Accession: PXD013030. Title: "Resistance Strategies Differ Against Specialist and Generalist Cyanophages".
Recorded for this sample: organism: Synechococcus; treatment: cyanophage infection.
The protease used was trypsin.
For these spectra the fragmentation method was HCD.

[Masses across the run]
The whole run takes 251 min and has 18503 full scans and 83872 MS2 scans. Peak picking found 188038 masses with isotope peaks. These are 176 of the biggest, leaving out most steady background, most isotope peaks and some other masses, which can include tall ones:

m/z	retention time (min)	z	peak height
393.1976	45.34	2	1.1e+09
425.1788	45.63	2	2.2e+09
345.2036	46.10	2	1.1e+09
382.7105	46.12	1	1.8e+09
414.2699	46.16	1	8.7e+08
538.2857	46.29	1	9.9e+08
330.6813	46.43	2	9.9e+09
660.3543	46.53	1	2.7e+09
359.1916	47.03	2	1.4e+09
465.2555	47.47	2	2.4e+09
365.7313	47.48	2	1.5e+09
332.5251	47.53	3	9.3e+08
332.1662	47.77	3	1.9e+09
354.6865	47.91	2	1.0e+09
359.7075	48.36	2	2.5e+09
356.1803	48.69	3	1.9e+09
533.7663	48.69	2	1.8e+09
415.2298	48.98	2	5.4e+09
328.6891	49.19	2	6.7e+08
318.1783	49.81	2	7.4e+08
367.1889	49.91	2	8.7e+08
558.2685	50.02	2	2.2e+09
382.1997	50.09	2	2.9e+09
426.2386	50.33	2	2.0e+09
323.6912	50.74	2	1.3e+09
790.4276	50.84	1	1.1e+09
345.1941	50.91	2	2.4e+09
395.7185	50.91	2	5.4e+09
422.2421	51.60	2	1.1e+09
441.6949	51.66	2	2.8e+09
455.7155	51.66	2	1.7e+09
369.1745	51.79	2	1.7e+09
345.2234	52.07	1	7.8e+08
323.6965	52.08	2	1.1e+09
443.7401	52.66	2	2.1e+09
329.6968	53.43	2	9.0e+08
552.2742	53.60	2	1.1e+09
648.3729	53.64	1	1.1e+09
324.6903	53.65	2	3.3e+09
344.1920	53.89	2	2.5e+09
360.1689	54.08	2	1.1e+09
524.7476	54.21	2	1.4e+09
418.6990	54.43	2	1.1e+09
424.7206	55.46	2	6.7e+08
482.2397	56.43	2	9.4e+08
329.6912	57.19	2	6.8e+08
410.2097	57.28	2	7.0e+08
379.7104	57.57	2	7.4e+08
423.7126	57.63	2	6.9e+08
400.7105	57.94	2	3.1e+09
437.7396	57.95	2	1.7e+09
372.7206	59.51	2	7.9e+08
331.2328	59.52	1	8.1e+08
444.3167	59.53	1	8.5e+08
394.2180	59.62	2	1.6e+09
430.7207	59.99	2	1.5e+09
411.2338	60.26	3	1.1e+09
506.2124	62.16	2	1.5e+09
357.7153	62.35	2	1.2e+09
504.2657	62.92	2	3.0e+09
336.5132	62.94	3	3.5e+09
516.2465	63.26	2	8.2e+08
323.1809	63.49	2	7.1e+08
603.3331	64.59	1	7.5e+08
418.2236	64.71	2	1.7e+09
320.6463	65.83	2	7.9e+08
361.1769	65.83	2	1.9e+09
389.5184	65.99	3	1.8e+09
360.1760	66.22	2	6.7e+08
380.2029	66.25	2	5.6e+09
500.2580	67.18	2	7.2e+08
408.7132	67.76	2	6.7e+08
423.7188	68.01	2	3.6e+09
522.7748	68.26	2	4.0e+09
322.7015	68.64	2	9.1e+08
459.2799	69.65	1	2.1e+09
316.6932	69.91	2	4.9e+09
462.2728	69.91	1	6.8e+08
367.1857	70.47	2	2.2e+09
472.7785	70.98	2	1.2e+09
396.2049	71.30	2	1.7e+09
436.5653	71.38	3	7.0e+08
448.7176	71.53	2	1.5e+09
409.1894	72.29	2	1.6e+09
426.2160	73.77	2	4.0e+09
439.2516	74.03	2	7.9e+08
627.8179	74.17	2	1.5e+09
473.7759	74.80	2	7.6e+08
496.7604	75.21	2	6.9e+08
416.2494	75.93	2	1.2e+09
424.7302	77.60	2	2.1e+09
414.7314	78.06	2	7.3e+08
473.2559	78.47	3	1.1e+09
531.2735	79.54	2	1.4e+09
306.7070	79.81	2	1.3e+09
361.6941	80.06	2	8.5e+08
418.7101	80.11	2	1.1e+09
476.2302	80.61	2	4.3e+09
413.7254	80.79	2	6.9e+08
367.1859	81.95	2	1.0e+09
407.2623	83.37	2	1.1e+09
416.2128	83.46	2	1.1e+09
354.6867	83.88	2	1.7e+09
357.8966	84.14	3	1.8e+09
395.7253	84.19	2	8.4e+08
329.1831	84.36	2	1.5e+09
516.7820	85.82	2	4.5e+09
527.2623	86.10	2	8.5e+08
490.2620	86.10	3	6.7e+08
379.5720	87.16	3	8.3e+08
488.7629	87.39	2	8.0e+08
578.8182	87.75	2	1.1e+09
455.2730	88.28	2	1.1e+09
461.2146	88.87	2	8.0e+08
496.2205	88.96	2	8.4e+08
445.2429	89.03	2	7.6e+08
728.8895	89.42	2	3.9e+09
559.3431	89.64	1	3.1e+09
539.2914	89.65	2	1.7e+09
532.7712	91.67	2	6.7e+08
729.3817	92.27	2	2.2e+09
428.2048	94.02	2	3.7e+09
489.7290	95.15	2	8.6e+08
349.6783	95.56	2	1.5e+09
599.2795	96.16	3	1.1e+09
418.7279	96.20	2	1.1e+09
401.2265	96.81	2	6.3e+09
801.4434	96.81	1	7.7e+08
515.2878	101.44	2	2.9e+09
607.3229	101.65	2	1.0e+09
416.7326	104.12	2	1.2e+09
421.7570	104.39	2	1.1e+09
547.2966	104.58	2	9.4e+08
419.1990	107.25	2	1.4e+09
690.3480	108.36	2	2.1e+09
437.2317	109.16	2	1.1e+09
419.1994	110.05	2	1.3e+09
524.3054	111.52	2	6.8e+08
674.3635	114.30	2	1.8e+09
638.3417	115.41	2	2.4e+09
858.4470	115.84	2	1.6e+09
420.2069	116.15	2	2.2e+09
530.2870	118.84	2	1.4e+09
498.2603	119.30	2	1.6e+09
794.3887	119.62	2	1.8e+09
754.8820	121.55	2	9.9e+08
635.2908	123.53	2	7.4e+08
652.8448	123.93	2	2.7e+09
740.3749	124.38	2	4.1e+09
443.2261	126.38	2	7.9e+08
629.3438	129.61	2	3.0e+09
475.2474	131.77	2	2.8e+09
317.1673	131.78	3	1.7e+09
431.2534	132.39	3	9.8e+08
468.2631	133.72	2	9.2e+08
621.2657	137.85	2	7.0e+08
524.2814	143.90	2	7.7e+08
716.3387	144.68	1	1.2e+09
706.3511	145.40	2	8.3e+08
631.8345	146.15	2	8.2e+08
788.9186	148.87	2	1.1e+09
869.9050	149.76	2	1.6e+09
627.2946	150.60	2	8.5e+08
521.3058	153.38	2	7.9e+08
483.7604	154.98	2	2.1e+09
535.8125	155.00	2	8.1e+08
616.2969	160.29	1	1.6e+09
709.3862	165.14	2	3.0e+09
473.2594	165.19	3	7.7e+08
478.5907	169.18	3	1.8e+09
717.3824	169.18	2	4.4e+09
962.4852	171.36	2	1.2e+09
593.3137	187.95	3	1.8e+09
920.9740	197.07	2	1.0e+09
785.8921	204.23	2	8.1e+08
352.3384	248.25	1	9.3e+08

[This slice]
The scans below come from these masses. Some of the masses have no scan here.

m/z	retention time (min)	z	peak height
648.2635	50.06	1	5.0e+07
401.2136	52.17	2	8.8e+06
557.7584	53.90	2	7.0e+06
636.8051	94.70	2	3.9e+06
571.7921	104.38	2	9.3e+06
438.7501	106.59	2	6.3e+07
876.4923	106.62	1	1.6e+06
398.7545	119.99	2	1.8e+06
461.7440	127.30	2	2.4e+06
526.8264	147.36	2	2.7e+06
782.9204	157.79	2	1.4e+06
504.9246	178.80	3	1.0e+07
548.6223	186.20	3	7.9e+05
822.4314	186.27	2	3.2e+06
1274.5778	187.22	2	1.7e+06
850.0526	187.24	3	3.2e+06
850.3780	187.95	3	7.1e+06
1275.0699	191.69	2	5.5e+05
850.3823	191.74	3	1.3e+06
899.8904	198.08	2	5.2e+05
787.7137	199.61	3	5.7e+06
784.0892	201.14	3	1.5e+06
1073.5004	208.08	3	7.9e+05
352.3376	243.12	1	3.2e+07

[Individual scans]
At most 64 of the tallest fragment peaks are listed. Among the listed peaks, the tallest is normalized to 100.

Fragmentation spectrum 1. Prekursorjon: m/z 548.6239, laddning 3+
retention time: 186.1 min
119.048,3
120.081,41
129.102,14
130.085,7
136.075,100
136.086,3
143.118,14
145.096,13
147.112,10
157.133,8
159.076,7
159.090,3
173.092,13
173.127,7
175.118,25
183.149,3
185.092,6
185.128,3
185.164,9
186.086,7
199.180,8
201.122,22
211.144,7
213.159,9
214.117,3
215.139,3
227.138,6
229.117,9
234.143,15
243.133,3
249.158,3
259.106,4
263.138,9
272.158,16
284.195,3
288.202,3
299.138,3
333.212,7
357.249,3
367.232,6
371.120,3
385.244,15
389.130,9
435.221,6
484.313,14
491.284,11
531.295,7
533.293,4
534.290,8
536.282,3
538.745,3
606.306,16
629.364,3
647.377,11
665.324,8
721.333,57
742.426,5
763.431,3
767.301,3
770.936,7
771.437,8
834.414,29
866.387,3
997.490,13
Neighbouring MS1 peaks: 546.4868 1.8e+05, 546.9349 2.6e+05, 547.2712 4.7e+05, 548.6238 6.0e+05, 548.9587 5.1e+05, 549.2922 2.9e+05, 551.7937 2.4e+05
Rank 1: TAVIVYYLDDSAVSK [99%]
Peak labels: y1-H2O+ = 129.102 | y1-NH3+ = 130.085 | imm(Y) = 136.075 | a2+ = 145.096 | y1+ = 147.112 | int(SA) = 159.076 | b2+ = 173.092 | int(VI-CO) = 185.164 | int(LD-CO) = 201.122 | int(VI) = 213.159 | int(LD) = 229.117 | y2+ = 234.143 | int(VY) = 263.138 | b3+ = 272.158 | int(AVI) = 284.195 | y3+ = 333.212 | a4+ = 357.249 | b4-H2O+ = 367.232 | b4+ = 385.244 | int(DDSA) = 389.130 | b5+ = 484.313 | y5+ = 491.284 | y6+ = 606.306 | b6-H2O+ = 629.364 | b6+ = 647.377 | y7+ = 721.333 | y8+ = 834.414 | y9+ = 997.490

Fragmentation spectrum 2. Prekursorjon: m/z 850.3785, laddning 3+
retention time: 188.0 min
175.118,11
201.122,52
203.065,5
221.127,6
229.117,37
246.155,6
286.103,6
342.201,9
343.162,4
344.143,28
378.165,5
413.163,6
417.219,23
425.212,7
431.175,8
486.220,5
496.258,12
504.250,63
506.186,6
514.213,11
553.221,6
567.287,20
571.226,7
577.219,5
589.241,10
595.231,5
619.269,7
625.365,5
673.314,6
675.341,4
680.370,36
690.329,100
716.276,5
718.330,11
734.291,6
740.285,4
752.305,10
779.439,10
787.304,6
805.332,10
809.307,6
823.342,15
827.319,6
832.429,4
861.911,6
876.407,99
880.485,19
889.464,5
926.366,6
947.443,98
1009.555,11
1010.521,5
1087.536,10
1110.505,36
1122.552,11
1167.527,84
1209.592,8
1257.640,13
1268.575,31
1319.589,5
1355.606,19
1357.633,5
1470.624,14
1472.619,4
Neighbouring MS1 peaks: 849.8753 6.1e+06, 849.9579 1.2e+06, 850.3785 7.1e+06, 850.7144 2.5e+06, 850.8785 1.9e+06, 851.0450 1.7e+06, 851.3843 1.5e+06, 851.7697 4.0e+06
Rank 1: VTSEC(cam)YSPEDN(deam)GSLETVIAASYR [80%]
Peak labels: y1+ = 175.118 | b2+ = 201.122 | y3+ = 425.212 | y5+ = 567.287 | y6+ = 680.370 | b6+ = 740.285 | y7+ = 779.439 | b7-H2O+ = 809.307 | b7+ = 827.319 | y16++ = 861.911 | y8+ = 880.485

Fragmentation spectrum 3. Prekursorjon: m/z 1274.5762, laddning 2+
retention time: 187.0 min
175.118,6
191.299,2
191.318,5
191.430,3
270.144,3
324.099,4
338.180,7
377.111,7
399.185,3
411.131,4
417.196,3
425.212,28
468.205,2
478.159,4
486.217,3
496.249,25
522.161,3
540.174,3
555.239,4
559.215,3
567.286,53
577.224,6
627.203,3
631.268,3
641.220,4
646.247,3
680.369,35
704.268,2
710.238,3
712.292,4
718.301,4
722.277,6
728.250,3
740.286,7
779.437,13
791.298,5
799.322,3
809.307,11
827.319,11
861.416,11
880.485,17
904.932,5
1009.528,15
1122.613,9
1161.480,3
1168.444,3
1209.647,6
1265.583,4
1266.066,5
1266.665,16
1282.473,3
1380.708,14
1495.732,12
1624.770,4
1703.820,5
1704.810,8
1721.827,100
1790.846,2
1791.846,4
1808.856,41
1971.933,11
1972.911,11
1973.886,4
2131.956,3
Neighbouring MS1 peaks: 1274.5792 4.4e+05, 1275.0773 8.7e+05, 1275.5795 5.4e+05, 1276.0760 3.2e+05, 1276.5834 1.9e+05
Rank 1: VTSEC(cam)YSPEDNGSLETVIAASYR [99%]
Peak labels: y1+ = 175.118 | b3-H2O+ = 270.144 | int(C(cam)Y) = 324.099 | y2+ = 338.180 | int(SEC(cam)) = 377.111 | b4-H2O+ = 399.185 | int(C(cam)YS) = 411.131 | b4+ = 417.196 | y3+ = 425.212 | int(TSEC(cam)) = 478.159 | y4+ = 496.249 | int(SEC(cam)Y) = 540.174 | b5-H2O+ = 559.215 | y5+ = 567.286 | b5+ = 577.224 | y6+ = 680.369 | a6+ = 712.292 | b6-H2O+ = 722.277 | b6+ = 740.286 | y7+ = 779.437 | a7+ = 799.322 | b7-H2O+ = 809.307 | b7+ = 827.319 | y16++ = 861.416 | y8+ = 880.485 | y17++ = 904.932 | y9+ = 1009.528 | y10+ = 1122.613 | b10+ = 1168.444 | y11+ = 1209.647 | prec-NH3++ = 1266.066 | y12+ = 1266.665 | b11+ = 1282.473 | y13+ = 1380.708 | y14+ = 1495.732 | y15+ = 1624.770 | y16-H2O+ = 1703.820 | y16-NH3+ = 1704.810 | y16+ = 1721.827 | y17-H2O+ = 1790.846 | y17-NH3+ = 1791.846 | y17+ = 1808.856 | y18+ = 1971.933 | y19+ = 2131.956

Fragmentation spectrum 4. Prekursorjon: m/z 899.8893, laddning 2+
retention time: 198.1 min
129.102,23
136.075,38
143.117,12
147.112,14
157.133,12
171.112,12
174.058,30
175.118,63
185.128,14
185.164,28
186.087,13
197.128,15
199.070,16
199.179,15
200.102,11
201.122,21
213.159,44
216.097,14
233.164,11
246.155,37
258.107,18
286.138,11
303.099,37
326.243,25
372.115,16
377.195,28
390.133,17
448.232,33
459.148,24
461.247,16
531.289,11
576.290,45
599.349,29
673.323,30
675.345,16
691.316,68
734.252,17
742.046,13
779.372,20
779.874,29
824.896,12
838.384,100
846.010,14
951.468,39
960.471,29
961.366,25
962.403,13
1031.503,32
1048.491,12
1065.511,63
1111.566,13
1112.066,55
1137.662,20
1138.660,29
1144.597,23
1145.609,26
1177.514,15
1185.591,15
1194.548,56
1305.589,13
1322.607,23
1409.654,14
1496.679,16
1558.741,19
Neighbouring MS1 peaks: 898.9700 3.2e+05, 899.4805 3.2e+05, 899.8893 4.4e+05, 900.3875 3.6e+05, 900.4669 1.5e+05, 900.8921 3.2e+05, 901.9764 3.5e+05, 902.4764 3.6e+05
Rank 1: (ac)-MESSQENLFDQAMAR [99%]
Peak labels: b1+ = 174.058 | y1+ = 175.118 | int(QA) = 200.102 | int(SQ) = 216.097 | y2+ = 246.155 | int(QE) = 258.107 | b2+ = 303.099 | y3+ = 377.195 | b3+ = 390.133 | y4+ = 448.232 | b4-H2O+ = 459.148 | y5+ = 576.290 | y6+ = 691.316 | y7+ = 838.384 | y8+ = 951.468 | y9-NH3+ = 1048.491 | y9+ = 1065.511 | y10+ = 1194.548 | y11-NH3+ = 1305.589 | y11+ = 1322.607 | y12+ = 1409.654 | y13+ = 1496.679

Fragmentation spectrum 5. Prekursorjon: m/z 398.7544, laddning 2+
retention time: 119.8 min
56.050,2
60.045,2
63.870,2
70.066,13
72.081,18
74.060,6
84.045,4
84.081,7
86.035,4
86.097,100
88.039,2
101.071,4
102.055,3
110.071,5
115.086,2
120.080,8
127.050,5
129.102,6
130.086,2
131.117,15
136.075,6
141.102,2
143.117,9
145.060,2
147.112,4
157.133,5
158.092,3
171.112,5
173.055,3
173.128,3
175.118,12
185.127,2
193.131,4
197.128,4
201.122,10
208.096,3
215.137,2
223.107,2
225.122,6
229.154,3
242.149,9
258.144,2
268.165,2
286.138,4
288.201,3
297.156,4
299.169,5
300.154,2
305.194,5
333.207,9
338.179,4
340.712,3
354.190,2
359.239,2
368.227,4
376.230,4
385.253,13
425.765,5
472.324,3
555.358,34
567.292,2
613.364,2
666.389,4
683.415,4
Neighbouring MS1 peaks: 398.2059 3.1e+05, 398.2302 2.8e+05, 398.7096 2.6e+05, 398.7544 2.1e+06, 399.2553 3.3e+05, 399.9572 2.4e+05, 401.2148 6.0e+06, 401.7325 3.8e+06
Rank 1: LQGLPLR [99%]
Peak labels: imm(P) = 70.066 | imm(Q-NH3) = 84.045 | imm(L/I) = 86.097 | imm(Q) = 101.071 | int(GL-CO) = 143.117 | y1-NH3+ = 158.092 | int(GL) = 171.112 | y1+ = 175.118 | b2-NH3+ = 225.122 | b2+ = 242.149 | int(GLP) = 268.165 | y2+ = 288.201 | b3+ = 299.169 | y3-NH3+ = 368.227 | y3+ = 385.253 | y5+ = 555.358 | y6-NH3+ = 666.389 | y6+ = 683.415

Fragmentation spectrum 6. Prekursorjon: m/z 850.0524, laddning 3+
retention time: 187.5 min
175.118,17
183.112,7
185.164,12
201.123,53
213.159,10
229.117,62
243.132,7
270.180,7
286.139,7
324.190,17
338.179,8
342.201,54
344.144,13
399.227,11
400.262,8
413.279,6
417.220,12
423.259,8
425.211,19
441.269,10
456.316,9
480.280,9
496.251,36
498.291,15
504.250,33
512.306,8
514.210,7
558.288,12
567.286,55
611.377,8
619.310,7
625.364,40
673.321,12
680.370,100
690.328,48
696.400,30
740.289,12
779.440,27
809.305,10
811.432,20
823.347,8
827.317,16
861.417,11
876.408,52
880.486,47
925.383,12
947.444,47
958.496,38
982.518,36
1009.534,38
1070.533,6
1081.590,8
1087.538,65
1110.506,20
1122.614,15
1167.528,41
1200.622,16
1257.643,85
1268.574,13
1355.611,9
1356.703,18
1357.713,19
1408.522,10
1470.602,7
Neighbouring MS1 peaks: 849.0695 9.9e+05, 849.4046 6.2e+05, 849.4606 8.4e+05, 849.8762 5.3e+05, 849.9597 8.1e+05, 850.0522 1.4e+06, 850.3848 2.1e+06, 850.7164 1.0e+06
Same neutral mass as scan 3, in a different charge state and at about the same time. Shared peaks include that scan's y4+, y5+, y6+, y7+, y8+, y9+, y10+ and y16++.
Rank 1: VTSEC(cam)YSPEDNGSLETVIAASYR [99%]
Peak labels: y1+ = 175.118 | b2-H2O+ = 183.112 | b2+ = 201.123 | y2+ = 338.179 | y3+ = 425.211 | y4+ = 496.251 | y5+ = 567.286 | y6+ = 680.370 | b6+ = 740.289 | y7+ = 779.440 | b7-H2O+ = 809.305 | b7+ = 827.317 | y16++ = 861.417 | y8+ = 880.486 | y9+ = 1009.534 | y10+ = 1122.614 | b13-H2O+ = 1408.522
Apparently also in the isolation window: DLDSTGYAWWSGNAR, 2+, precursor 849.88. Ions: b2+ = 229.117 | b3+ = 344.144 | y4+ = 417.220 | y5+ = 504.250 | y6+ = 690.328 | b8+ = 823.347 | y7+ = 876.408 | y8+ = 947.444 | y9+ = 1110.506 | y10+ = 1167.528 | y11+ = 1268.574 | y12+ = 1355.611

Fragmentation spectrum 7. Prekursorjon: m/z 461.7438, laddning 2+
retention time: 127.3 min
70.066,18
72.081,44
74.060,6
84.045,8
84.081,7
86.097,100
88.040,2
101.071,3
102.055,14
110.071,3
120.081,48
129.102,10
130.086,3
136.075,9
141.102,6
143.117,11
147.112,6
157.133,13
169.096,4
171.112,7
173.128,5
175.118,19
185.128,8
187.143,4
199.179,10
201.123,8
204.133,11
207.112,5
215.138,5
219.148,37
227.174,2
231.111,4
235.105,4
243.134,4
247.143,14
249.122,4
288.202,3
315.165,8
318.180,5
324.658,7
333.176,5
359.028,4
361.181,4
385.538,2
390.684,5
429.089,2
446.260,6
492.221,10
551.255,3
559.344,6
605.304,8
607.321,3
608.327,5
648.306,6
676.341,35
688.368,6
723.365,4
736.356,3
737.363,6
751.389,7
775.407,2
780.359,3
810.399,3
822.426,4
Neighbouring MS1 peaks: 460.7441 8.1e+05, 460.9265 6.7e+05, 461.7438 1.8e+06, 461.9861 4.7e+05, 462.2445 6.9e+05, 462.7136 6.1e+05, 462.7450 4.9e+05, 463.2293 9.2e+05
Rank 1: FVALMADR [99%]
Peak labels: imm(V) = 72.081 | imm(L/I) = 86.097 | imm(D) = 88.040 | imm(F) = 120.081 | int(VA-CO) = 143.117 | int(AL-CO) = 157.133 | int(VA) = 171.112 | y1+ = 175.118 | int(AL) = 185.128 | a2+ = 219.148 | b2+ = 247.143 | b3+ = 318.180 | y3+ = 361.181 | y4+ = 492.221 | y5+ = 605.304 | y6+ = 676.341 | y7+ = 775.407

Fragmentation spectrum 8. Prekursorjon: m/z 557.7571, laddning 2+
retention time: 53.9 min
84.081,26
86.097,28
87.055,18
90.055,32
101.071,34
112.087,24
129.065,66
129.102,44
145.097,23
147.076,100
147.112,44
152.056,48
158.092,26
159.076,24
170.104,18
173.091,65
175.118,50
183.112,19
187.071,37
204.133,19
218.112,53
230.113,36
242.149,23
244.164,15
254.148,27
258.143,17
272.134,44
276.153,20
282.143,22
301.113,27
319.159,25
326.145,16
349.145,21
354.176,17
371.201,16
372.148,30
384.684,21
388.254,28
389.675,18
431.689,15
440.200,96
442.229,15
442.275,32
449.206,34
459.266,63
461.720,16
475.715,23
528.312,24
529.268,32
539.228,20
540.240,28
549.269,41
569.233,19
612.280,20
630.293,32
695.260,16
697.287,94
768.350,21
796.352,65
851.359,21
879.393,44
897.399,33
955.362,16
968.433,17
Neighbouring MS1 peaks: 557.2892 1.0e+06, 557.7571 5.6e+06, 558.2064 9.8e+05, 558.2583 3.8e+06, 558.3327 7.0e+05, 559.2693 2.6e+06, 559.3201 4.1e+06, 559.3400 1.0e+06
Rank 1: TSHGGEQVTAGA [99%]
Peak labels: y1+ = 90.055 | imm(Q) = 101.071 | y2-H2O+ = 129.065 | y2+ = 147.076 | y3+ = 218.112 | int(TAG) = 230.113 | y4+ = 319.159 | b3+ = 326.145 | b7++ = 349.145 | int(GGEQ) = 372.148 | b8-H2O++ = 389.675 | b9-H2O++ = 440.200 | b9++ = 449.206 | b10-H2O++ = 475.715 | b6+ = 569.233 | b7+ = 697.287 | b8+ = 796.352 | b9-H2O+ = 879.393 | b9+ = 897.399 | b10+ = 968.433

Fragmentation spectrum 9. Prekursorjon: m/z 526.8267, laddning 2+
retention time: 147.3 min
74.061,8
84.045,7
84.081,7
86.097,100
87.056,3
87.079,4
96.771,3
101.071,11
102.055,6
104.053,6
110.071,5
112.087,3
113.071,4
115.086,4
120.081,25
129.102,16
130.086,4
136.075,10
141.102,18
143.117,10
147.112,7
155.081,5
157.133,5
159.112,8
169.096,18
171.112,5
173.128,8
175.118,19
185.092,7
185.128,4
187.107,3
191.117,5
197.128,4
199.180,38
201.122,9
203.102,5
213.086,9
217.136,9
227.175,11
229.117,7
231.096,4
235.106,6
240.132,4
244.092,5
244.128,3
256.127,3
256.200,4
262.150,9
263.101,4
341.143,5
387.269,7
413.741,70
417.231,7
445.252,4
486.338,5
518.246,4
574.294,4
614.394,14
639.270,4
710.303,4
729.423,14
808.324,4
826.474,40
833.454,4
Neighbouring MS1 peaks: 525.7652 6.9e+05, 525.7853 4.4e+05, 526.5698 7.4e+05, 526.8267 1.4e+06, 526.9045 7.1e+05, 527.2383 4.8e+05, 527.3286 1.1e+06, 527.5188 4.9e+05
Rank 1: LLPDQVLVR [99%]
Peak labels: imm(Q-NH3) = 84.045 | imm(L/I) = 86.097 | imm(Q) = 101.071 | imm(R-NH3) = 112.087 | y1+ = 175.118 | int(PD-CO) = 185.092 | a2+ = 199.180 | int(PD) = 213.086 | b2+ = 227.175 | int(DQ) = 244.092 | int(PDQ) = 341.143 | y3+ = 387.269 | y7++ = 413.741 | y4+ = 486.338 | y5+ = 614.394 | y6+ = 729.423 | y7+ = 826.474

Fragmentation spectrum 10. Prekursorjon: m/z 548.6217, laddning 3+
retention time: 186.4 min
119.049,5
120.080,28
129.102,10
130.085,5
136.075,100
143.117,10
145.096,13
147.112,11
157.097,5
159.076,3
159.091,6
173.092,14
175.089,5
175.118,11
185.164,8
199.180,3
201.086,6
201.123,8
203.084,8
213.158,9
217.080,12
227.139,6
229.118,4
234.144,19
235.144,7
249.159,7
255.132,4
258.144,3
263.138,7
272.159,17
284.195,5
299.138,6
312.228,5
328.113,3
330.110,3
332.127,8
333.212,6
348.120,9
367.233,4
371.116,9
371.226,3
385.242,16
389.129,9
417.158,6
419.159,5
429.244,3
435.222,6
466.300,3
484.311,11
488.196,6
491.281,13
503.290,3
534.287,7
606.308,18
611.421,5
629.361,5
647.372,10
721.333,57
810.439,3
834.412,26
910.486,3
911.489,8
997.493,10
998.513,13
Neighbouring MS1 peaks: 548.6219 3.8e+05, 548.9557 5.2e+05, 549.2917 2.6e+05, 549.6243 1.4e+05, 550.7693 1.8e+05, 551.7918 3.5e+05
The same precursor as scan 1 and at about the same time. The peaks in common include scan 1's b6+, y1+, y2+, y3+, y5+, y6+, y7+ and y8+.
Rank 1: TAVIVYYLDDSAVSK [99%]
Peak labels: y1-H2O+ = 129.102 | y1-NH3+ = 130.085 | imm(Y) = 136.075 | a2+ = 145.096 | y1+ = 147.112 | int(SA) = 159.076 | b2+ = 173.092 | int(VI-CO) = 185.164 | int(LD-CO) = 201.123 | int(VI) = 213.158 | int(LD) = 229.118 | y2+ = 234.144 | int(VY-CO) = 235.144 | int(SAV) = 258.144 | int(VY) = 263.138 | b3+ = 272.159 | int(AVI) = 284.195 | int(VIV) = 312.228 | y3+ = 333.212 | b4-H2O+ = 367.233 | b4+ = 385.242 | int(DDSA) = 389.129 | b5-H2O+ = 466.300 | b5+ = 484.311 | y5+ = 491.281 | y6+ = 606.308 | b6-H2O+ = 629.361 | b6+ = 647.372 | y7+ = 721.333 | b7+ = 810.439 | y8+ = 834.412

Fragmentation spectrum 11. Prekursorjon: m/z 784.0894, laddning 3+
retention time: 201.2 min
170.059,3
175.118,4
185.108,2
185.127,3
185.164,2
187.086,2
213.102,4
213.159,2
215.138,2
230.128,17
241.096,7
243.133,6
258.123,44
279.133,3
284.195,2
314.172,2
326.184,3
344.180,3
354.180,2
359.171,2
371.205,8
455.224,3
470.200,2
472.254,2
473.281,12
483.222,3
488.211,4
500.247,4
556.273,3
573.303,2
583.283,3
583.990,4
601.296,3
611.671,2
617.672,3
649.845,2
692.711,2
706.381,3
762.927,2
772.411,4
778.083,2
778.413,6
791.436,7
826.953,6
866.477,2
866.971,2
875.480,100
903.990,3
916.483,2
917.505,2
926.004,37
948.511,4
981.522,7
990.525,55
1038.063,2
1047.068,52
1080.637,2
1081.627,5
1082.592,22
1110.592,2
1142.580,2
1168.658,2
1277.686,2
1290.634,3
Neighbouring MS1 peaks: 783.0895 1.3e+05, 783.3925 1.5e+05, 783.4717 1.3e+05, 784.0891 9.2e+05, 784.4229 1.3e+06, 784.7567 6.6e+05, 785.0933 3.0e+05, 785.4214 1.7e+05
Rank 1: WAIETPAGLIRPELQSDGQLR [99%]
Peak labels: y1+ = 175.118 | int(AI) = 185.127 | int(IE-CO) = 215.138 | a2+ = 230.128 | int(IE) = 243.133 | b2+ = 258.123 | int(GLI) = 284.195 | int(AIE) = 314.172 | int(IET) = 344.180 | b3+ = 371.205 | a4+ = 472.254 | y4+ = 473.281 | b4+ = 500.247 | a5+ = 573.303 | b5-H2O+ = 583.283 | b5+ = 601.296 | y11++ = 649.845 | y12++ = 706.381 | y13++ = 762.927 | prec-H2O+++ = 778.083 | prec-NH3+++ = 778.413 | y14++ = 791.436 | y15++ = 826.953 | y16-H2O++ = 866.477 | y16-NH3++ = 866.971 | y16++ = 875.480 | y8+ = 916.483 | y17++ = 926.004 | y18-H2O++ = 981.522 | y18++ = 990.525 | y19-H2O++ = 1038.063 | y19++ = 1047.068 | y20++ = 1082.592 | y10+ = 1142.580

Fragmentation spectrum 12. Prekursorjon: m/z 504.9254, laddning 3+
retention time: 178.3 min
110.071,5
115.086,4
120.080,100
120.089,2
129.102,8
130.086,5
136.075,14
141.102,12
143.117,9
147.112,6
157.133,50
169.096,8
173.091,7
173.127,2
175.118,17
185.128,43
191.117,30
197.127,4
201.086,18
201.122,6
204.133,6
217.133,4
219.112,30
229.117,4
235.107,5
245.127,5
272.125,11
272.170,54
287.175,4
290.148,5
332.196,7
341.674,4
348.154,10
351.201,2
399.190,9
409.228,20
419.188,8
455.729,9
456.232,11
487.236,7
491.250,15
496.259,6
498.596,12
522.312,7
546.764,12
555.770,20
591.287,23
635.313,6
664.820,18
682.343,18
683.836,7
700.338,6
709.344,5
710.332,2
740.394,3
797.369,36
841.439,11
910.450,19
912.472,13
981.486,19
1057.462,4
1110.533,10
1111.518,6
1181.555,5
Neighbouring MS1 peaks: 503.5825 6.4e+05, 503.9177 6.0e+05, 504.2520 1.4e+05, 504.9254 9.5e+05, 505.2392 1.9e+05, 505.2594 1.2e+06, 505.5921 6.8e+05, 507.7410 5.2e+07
Rank 1: LAFAEALDC(cam)LHPR [99%]
Peak labels: imm(H) = 110.071 | imm(F) = 120.080 | a2+ = 157.133 | int(AE-CO) = 173.091 | y1+ = 175.118 | b2+ = 185.128 | int(AF-CO) = 191.117 | int(AE) = 201.086 | int(LD-CO) = 201.122 | int(AF) = 219.112 | int(LD) = 229.117 | y2+ = 272.170 | int(AFA) = 290.148 | b3+ = 332.196 | y5++ = 341.674 | int(FAE) = 348.154 | y6++ = 399.190 | y3+ = 409.228 | int(AFAE) = 419.188 | y7++ = 455.729 | y8++ = 491.250 | y4+ = 522.312 | y9-H2O++ = 546.764 | y9++ = 555.770 | y10++ = 591.287 | y11++ = 664.820 | y5+ = 682.343 | y12++ = 700.338 | y6+ = 797.369 | y7+ = 910.450 | y8+ = 981.486 | y9+ = 1110.533

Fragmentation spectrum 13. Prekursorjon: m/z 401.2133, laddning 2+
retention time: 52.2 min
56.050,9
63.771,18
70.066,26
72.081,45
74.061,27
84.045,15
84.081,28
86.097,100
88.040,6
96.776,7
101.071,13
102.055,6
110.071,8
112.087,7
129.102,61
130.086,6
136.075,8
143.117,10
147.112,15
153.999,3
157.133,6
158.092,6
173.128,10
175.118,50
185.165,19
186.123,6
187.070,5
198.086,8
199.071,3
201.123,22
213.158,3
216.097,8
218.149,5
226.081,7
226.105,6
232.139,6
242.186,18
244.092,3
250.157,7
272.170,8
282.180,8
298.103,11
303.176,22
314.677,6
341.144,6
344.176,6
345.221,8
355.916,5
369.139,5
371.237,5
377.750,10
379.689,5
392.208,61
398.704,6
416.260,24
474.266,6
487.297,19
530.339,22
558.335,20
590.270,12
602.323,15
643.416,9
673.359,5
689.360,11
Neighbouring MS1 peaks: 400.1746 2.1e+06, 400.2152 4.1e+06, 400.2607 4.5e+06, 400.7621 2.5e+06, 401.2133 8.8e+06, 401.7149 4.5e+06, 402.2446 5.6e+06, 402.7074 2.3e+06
Rank 1: QDAALQR [99%]
Peak labels: imm(Q-NH3) = 84.045 | imm(L/I) = 86.097 | imm(D) = 88.040 | a1+ = 101.071 | imm(R-NH3) = 112.087 | y1-NH3+ = 158.092 | y1+ = 175.118 | a2+ = 216.097 | b2-H2O+ = 226.081 | b2+ = 244.092 | b3-NH3+ = 298.103 | y2+ = 303.176 | b4-NH3+ = 369.139 | prec-H2O++ = 392.208 | y3+ = 416.260 | y4+ = 487.297 | y5+ = 558.335 | y6+ = 673.359

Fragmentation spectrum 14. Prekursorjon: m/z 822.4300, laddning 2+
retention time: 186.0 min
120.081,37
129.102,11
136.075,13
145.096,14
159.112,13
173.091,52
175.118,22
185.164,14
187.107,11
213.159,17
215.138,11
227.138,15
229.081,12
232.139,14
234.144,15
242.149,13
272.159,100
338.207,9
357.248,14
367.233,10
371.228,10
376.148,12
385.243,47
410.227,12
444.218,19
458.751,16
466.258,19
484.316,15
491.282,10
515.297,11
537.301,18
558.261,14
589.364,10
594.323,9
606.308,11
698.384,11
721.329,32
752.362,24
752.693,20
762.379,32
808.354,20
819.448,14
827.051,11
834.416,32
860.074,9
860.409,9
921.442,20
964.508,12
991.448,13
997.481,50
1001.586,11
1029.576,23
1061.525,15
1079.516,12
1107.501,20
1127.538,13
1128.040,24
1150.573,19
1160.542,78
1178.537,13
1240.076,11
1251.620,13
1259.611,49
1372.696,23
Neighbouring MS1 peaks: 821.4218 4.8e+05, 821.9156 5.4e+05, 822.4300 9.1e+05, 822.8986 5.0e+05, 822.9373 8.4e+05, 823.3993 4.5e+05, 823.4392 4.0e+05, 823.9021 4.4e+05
Same neutral mass as scan 10, in a different charge state and at about the same time. The peaks in common include scan 10's b3+, b4+, b5+, y2+, y5+, y6+, y7+ and y8+.
Rank 1: TAVIVYYLDDSAVSK [99%]
Peak labels: y1-H2O+ = 129.102 | imm(Y) = 136.075 | a2+ = 145.096 | int(VS-CO) = 159.112 | b2+ = 173.091 | int(VI-CO) = 185.164 | int(VS) = 187.107 | int(VI) = 213.159 | y2+ = 234.144 | b3+ = 272.159 | a4+ = 357.248 | b4-H2O+ = 367.233 | b4+ = 385.243 | b5+ = 484.316 | y5+ = 491.282 | y6+ = 606.308 | y7+ = 721.329 | y8+ = 834.416 | y9+ = 997.481 | y10+ = 1160.542 | y11+ = 1259.611 | y12+ = 1372.696

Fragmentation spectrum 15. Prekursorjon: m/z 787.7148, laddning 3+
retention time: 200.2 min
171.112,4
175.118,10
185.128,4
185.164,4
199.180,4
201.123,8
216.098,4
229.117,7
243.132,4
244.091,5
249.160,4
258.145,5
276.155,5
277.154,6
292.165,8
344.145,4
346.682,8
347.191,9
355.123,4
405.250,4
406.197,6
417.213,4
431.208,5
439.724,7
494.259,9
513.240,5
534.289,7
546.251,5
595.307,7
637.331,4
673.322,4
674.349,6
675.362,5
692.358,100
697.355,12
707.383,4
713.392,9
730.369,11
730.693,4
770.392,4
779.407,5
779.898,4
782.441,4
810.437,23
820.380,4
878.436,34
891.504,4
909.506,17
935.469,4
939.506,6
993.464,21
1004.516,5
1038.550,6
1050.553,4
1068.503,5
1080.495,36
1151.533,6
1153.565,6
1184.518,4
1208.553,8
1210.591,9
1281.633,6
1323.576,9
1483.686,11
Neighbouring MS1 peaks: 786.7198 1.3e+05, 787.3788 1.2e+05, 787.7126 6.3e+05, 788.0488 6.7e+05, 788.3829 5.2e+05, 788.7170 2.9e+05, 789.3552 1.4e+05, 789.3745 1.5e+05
Rank 1: YKIEYIVEDGASDWPTFAEK [99%]
Peak labels: int(VE-CO) = 201.123 | int(GAS) = 216.098 | int(VE) = 229.117 | int(IE) = 243.132 | int(DGA) = 244.091 | int(YI-CO) = 249.160 | y2-H2O+ = 258.145 | y2+ = 276.155 | int(YI) = 277.154 | b2+ = 292.165 | int(VED) = 344.145 | y6++ = 346.682 | y3+ = 347.191 | b3+ = 405.250 | int(IEY) = 406.197 | int(PTFA) = 417.213 | y7-NH3++ = 431.208 | y7++ = 439.724 | y4+ = 494.259 | b4+ = 534.289 | int(PTFAE) = 546.251 | y5+ = 595.307 | y6-H2O+ = 674.349 | y6+ = 692.358 | b5+ = 697.355 | a6+ = 782.441 | b6+ = 810.437 | y7+ = 878.436 | b7+ = 909.506 | y8+ = 993.464 | b8+ = 1038.550 | y9+ = 1080.495 | y10+ = 1151.533 | b9+ = 1153.565 | y11+ = 1208.553 | b10+ = 1210.591 | b11+ = 1281.633 | y12+ = 1323.576 | b13+ = 1483.686

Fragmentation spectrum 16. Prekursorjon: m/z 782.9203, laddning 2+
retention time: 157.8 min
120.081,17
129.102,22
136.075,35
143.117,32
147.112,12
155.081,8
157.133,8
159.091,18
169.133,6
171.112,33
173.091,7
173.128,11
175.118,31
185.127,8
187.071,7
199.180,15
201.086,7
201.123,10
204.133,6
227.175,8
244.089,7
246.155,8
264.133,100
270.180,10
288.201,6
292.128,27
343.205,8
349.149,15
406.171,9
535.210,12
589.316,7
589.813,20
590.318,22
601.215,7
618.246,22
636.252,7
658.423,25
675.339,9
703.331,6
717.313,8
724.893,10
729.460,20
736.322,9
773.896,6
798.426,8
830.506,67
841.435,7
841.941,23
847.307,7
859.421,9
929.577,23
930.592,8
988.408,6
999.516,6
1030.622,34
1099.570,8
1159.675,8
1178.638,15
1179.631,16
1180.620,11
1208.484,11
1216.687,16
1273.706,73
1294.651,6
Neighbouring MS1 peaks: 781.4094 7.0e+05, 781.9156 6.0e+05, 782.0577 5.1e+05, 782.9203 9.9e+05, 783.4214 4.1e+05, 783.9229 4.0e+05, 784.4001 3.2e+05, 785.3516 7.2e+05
Rank 1: (cam)-AYGGETVTAGSILIR [70%]
Peak labels: imm(Y) = 136.075 | int(TA-H2O) = 155.081 | int(TA) = 173.091 | int(TV-CO) = 173.128 | y1+ = 175.118 | int(GE) = 187.071 | int(IL-CO) = 199.180 | int(TV) = 201.123 | int(IL) = 227.175 | a2+ = 264.133 | y2+ = 288.201 | b2+ = 292.128 | b3+ = 349.149 | b4+ = 406.171 | b5+ = 535.210 | b6-H2O+ = 618.246 | y6+ = 658.423 | b7-H2O+ = 717.313 | y7+ = 729.460 | y8+ = 830.506 | y9+ = 929.577 | y10+ = 1030.622 | y11+ = 1159.675 | y12+ = 1216.687 | y13+ = 1273.706

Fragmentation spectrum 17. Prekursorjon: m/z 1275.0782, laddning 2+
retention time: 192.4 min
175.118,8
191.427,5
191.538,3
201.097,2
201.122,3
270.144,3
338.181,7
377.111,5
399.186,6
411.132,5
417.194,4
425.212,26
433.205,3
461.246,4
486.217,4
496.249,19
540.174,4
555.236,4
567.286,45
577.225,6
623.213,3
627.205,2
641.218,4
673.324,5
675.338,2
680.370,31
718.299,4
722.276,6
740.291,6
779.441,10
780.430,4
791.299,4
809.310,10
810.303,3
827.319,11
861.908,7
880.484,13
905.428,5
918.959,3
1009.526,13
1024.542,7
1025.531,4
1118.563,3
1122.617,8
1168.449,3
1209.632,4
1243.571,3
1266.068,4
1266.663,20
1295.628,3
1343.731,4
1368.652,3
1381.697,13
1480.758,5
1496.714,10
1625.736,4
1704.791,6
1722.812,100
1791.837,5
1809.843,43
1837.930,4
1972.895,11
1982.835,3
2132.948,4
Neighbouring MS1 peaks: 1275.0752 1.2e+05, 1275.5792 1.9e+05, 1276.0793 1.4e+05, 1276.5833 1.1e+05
Compared with scan 3, this peptide measures about 1.00 Da heavier. The peaks in common include that scan's y5+, y6+, y7+, y8+, y9+, y10+, y11+ and y12+. Moved by the same mass, divided by the ion's charge: that scan's y13+ to 1381.697, y14+ to 1496.714, y16+ to 1722.812, y16++ to 861.908, y17+ to 1809.843.
Rank 1: VTSEC(cam)YSPEDN(deam)GSLETVIAASYR [90%]
Peak labels: y1+ = 175.118 | b2+ = 201.122 | b3-H2O+ = 270.144 | y2+ = 338.181 | int(SEC(cam)) = 377.111 | b4-H2O+ = 399.186 | int(C(cam)YS) = 411.132 | b4+ = 417.194 | y3+ = 425.212 | y4+ = 496.249 | int(SEC(cam)Y) = 540.174 | y5+ = 567.286 | b5+ = 577.225 | y6+ = 680.370 | b6-H2O+ = 722.276 | b6+ = 740.291 | y7+ = 779.441 | b7-H2O+ = 809.310 | b7+ = 827.319 | y16++ = 861.908 | y8+ = 880.484 | y17++ = 905.428 | y9+ = 1009.526 | y10+ = 1122.617 | b10+ = 1168.449 | y11+ = 1209.632 | prec-H2O++ = 1266.068 | y12+ = 1266.663 | y13+ = 1381.697 | y14+ = 1496.714 | y16-H2O+ = 1704.791 | y16+ = 1722.812 | y17-H2O+ = 1791.837 | y17+ = 1809.843 | y18+ = 1972.895 | b18+ = 1982.835 | y19+ = 2132.948

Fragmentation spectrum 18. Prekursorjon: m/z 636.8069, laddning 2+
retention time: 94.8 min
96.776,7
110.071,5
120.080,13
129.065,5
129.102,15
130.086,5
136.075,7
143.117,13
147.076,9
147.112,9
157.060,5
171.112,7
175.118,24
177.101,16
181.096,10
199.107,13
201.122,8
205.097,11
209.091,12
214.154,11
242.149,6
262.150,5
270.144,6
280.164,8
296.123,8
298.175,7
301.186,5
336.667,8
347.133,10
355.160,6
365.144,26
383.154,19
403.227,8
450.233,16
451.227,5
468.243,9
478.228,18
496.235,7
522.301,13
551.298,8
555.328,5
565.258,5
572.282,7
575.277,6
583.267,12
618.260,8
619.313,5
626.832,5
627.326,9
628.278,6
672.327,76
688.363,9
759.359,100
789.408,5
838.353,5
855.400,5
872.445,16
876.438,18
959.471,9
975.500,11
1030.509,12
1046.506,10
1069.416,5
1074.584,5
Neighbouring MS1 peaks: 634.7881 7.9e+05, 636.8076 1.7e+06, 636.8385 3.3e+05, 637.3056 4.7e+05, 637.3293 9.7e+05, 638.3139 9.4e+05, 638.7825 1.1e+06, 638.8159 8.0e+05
Rank 1: EPSSISPGDVER [99%]
Peak labels: y1+ = 175.118 | a2+ = 199.107 | int(SI) = 201.122 | b2-H2O+ = 209.091 | int(ISP-H2O) = 280.164 | b3-H2O+ = 296.123 | int(ISP) = 298.175 | y6++ = 336.667 | b4-H2O+ = 383.154 | y3+ = 403.227 | b5-H2O+ = 496.235 | y11++ = 572.282 | y5+ = 575.277 | b6-H2O+ = 583.267 | y6+ = 672.327 | y7+ = 759.359 | y8+ = 872.445 | y9+ = 959.471 | y10+ = 1046.506

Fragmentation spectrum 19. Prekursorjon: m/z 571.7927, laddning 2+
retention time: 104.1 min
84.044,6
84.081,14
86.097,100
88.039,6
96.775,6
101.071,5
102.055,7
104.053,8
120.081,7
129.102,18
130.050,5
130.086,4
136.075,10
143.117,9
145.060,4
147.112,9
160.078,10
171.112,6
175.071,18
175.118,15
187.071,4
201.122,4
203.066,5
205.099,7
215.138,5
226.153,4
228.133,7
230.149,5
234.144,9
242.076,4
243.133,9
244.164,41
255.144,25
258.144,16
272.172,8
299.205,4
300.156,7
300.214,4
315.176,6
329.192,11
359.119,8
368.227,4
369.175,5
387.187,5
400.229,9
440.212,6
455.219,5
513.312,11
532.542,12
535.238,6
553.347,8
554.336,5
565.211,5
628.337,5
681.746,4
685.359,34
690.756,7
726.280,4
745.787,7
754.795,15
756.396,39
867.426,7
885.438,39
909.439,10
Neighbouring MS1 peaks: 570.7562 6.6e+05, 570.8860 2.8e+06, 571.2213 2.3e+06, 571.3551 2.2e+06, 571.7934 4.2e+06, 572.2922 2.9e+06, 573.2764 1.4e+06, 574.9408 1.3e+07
Rank 1: (cam)-EALEKQDPR [20%] / EALEK(cam)QDPR [20%] / EALE(cam)KQDPR [5%]
Peak labels (first sequence): imm(E-H2O) = 84.044 | imm(K-NH3) = 84.081 | imm(L/I) = 86.097 | imm(D) = 88.039 | imm(Q) = 101.071 | imm(E) = 102.055 | y1+ = 175.118 | b1+ = 187.071 | y2-NH3+ = 255.144 | y2+ = 272.172 | b5+ = 628.337 | b6+ = 756.396

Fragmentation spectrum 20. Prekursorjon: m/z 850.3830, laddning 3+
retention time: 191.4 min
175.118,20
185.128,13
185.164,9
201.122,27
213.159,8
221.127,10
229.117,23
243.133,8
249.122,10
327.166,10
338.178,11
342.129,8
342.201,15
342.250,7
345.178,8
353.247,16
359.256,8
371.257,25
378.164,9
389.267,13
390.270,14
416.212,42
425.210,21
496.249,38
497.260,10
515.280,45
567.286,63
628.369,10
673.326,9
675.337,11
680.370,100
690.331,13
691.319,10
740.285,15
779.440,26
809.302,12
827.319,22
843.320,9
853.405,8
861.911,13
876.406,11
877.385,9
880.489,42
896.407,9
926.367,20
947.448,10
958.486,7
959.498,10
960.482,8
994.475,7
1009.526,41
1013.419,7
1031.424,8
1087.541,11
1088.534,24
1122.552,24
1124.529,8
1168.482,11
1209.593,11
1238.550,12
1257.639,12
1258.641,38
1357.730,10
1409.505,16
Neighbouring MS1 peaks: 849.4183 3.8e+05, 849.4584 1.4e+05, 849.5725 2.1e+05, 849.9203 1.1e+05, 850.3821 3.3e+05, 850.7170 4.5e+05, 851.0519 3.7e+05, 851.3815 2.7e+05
The same neutral mass as scan 17, at another charge. Shared peaks include that scan's y3+, y4+, y5+, y6+, y7+, y8+, y9+ and y16++.
Rank 1: VTSEC(cam)YSPEDN(deam)GSLETVIAASYR [90%]
Peak labels: y1+ = 175.118 | int(IA) = 185.128 | int(VI-CO) = 185.164 | b2+ = 201.122 | int(VI) = 213.159 | int(LE) = 243.133 | y2+ = 338.178 | int(PED) = 342.129 | y3+ = 425.210 | y4+ = 496.249 | y5+ = 567.286 | y6+ = 680.370 | b6+ = 740.285 | y7+ = 779.440 | b7+ = 827.319 | y16++ = 861.911 | y8+ = 880.489 | y9+ = 1009.526 | b13-H2O+ = 1409.505

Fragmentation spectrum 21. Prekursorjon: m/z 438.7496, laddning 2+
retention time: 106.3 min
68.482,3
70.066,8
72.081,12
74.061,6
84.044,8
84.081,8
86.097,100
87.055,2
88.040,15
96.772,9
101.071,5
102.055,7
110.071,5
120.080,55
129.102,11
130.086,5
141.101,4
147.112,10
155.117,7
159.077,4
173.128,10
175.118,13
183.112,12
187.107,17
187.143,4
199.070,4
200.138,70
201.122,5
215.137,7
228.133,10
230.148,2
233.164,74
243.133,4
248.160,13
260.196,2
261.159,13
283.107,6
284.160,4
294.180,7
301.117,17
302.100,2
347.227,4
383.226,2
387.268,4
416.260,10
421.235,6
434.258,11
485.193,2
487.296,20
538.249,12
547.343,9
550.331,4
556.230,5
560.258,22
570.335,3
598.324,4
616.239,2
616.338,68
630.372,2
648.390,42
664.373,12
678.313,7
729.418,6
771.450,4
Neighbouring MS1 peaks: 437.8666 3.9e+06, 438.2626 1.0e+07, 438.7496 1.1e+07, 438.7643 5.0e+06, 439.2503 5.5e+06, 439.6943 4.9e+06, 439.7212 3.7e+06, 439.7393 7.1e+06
Rank 1: FIEAGAIR [99%]
Peak labels: imm(E-H2O) = 84.044 | imm(L/I) = 86.097 | imm(E) = 102.055 | imm(F) = 120.080 | y1+ = 175.118 | int(IE-CO) = 215.137 | a2+ = 233.164 | int(IE) = 243.133 | b2+ = 261.159 | y4+ = 416.260 | y5+ = 487.296 | y6-H2O+ = 598.324 | y6+ = 616.338 | y7+ = 729.418

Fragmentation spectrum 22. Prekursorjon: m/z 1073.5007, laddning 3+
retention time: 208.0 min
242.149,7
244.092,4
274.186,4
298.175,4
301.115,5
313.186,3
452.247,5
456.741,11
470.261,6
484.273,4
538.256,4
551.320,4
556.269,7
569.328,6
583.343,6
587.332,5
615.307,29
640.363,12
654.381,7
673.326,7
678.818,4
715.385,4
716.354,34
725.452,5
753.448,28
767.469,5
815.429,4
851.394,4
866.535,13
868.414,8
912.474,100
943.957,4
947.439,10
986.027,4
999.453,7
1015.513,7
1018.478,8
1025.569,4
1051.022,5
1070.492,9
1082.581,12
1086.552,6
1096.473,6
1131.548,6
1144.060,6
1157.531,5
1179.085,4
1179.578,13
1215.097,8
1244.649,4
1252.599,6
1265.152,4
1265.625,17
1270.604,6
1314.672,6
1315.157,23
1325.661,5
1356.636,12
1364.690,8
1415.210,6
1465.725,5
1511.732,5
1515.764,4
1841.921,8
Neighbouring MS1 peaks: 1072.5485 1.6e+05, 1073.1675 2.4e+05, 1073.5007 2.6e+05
Rank 1: QALQDPSGAMASIC(cam)QFGEDQGLPVTPDEVR with an M+2 precursor [95%]
Peak labels: int(LQ) = 242.149 | int(QD) = 244.092 | y2+ = 274.186 | int(PVT) = 298.175 | int(DQG) = 301.115 | b3+ = 313.186 | y8++ = 456.741 | b5-H2O+ = 538.256 | b5+ = 556.269 | y5+ = 615.307 | y6+ = 716.354 | y7+ = 815.429 | b9-NH3+ = 851.394 | b9+ = 868.414 | y8+ = 912.474 | b10+ = 999.453 | b11+ = 1070.492 | y10+ = 1082.581 | b12+ = 1157.531 | b13-H2O+ = 1252.599 | b13+ = 1270.604 | y12+ = 1325.661 | y14+ = 1511.732

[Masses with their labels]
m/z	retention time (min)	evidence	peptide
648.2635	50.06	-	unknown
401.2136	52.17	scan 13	QDAALQR
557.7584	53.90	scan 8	TSHGGEQVTAGA
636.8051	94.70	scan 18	EPSSISPGDVER
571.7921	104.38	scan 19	(cam)-EALEKQDPR (only a guess)
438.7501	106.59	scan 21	FIEAGAIR
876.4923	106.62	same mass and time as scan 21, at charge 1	FIEAGAIR
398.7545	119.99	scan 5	LQGLPLR
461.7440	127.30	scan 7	FVALMADR
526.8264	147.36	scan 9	LLPDQVLVR
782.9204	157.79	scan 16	(cam)-AYGGETVTAGSILIR (uncertain)
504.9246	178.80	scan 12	LAFAEALDC(cam)LHPR
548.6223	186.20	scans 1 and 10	TAVIVYYLDDSAVSK
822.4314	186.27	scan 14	TAVIVYYLDDSAVSK
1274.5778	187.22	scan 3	VTSEC(cam)YSPEDNGSLETVIAASYR
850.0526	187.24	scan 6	VTSEC(cam)YSPEDNGSLETVIAASYR
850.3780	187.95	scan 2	VTSEC(cam)YSPEDN(deam)GSLETVIAASYR (uncertain)
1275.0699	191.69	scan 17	VTSEC(cam)YSPEDN(deam)GSLETVIAASYR
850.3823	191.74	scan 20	VTSEC(cam)YSPEDN(deam)GSLETVIAASYR
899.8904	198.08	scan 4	(ac)-MESSQENLFDQAMAR
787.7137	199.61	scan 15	YKIEYIVEDGASDWPTFAEK
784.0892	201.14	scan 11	WAIETPAGLIRPELQSDGQLR
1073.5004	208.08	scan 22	QALQDPSGAMASIC(cam)QFGEDQGLPVTPDEVR with an M+2 precursor
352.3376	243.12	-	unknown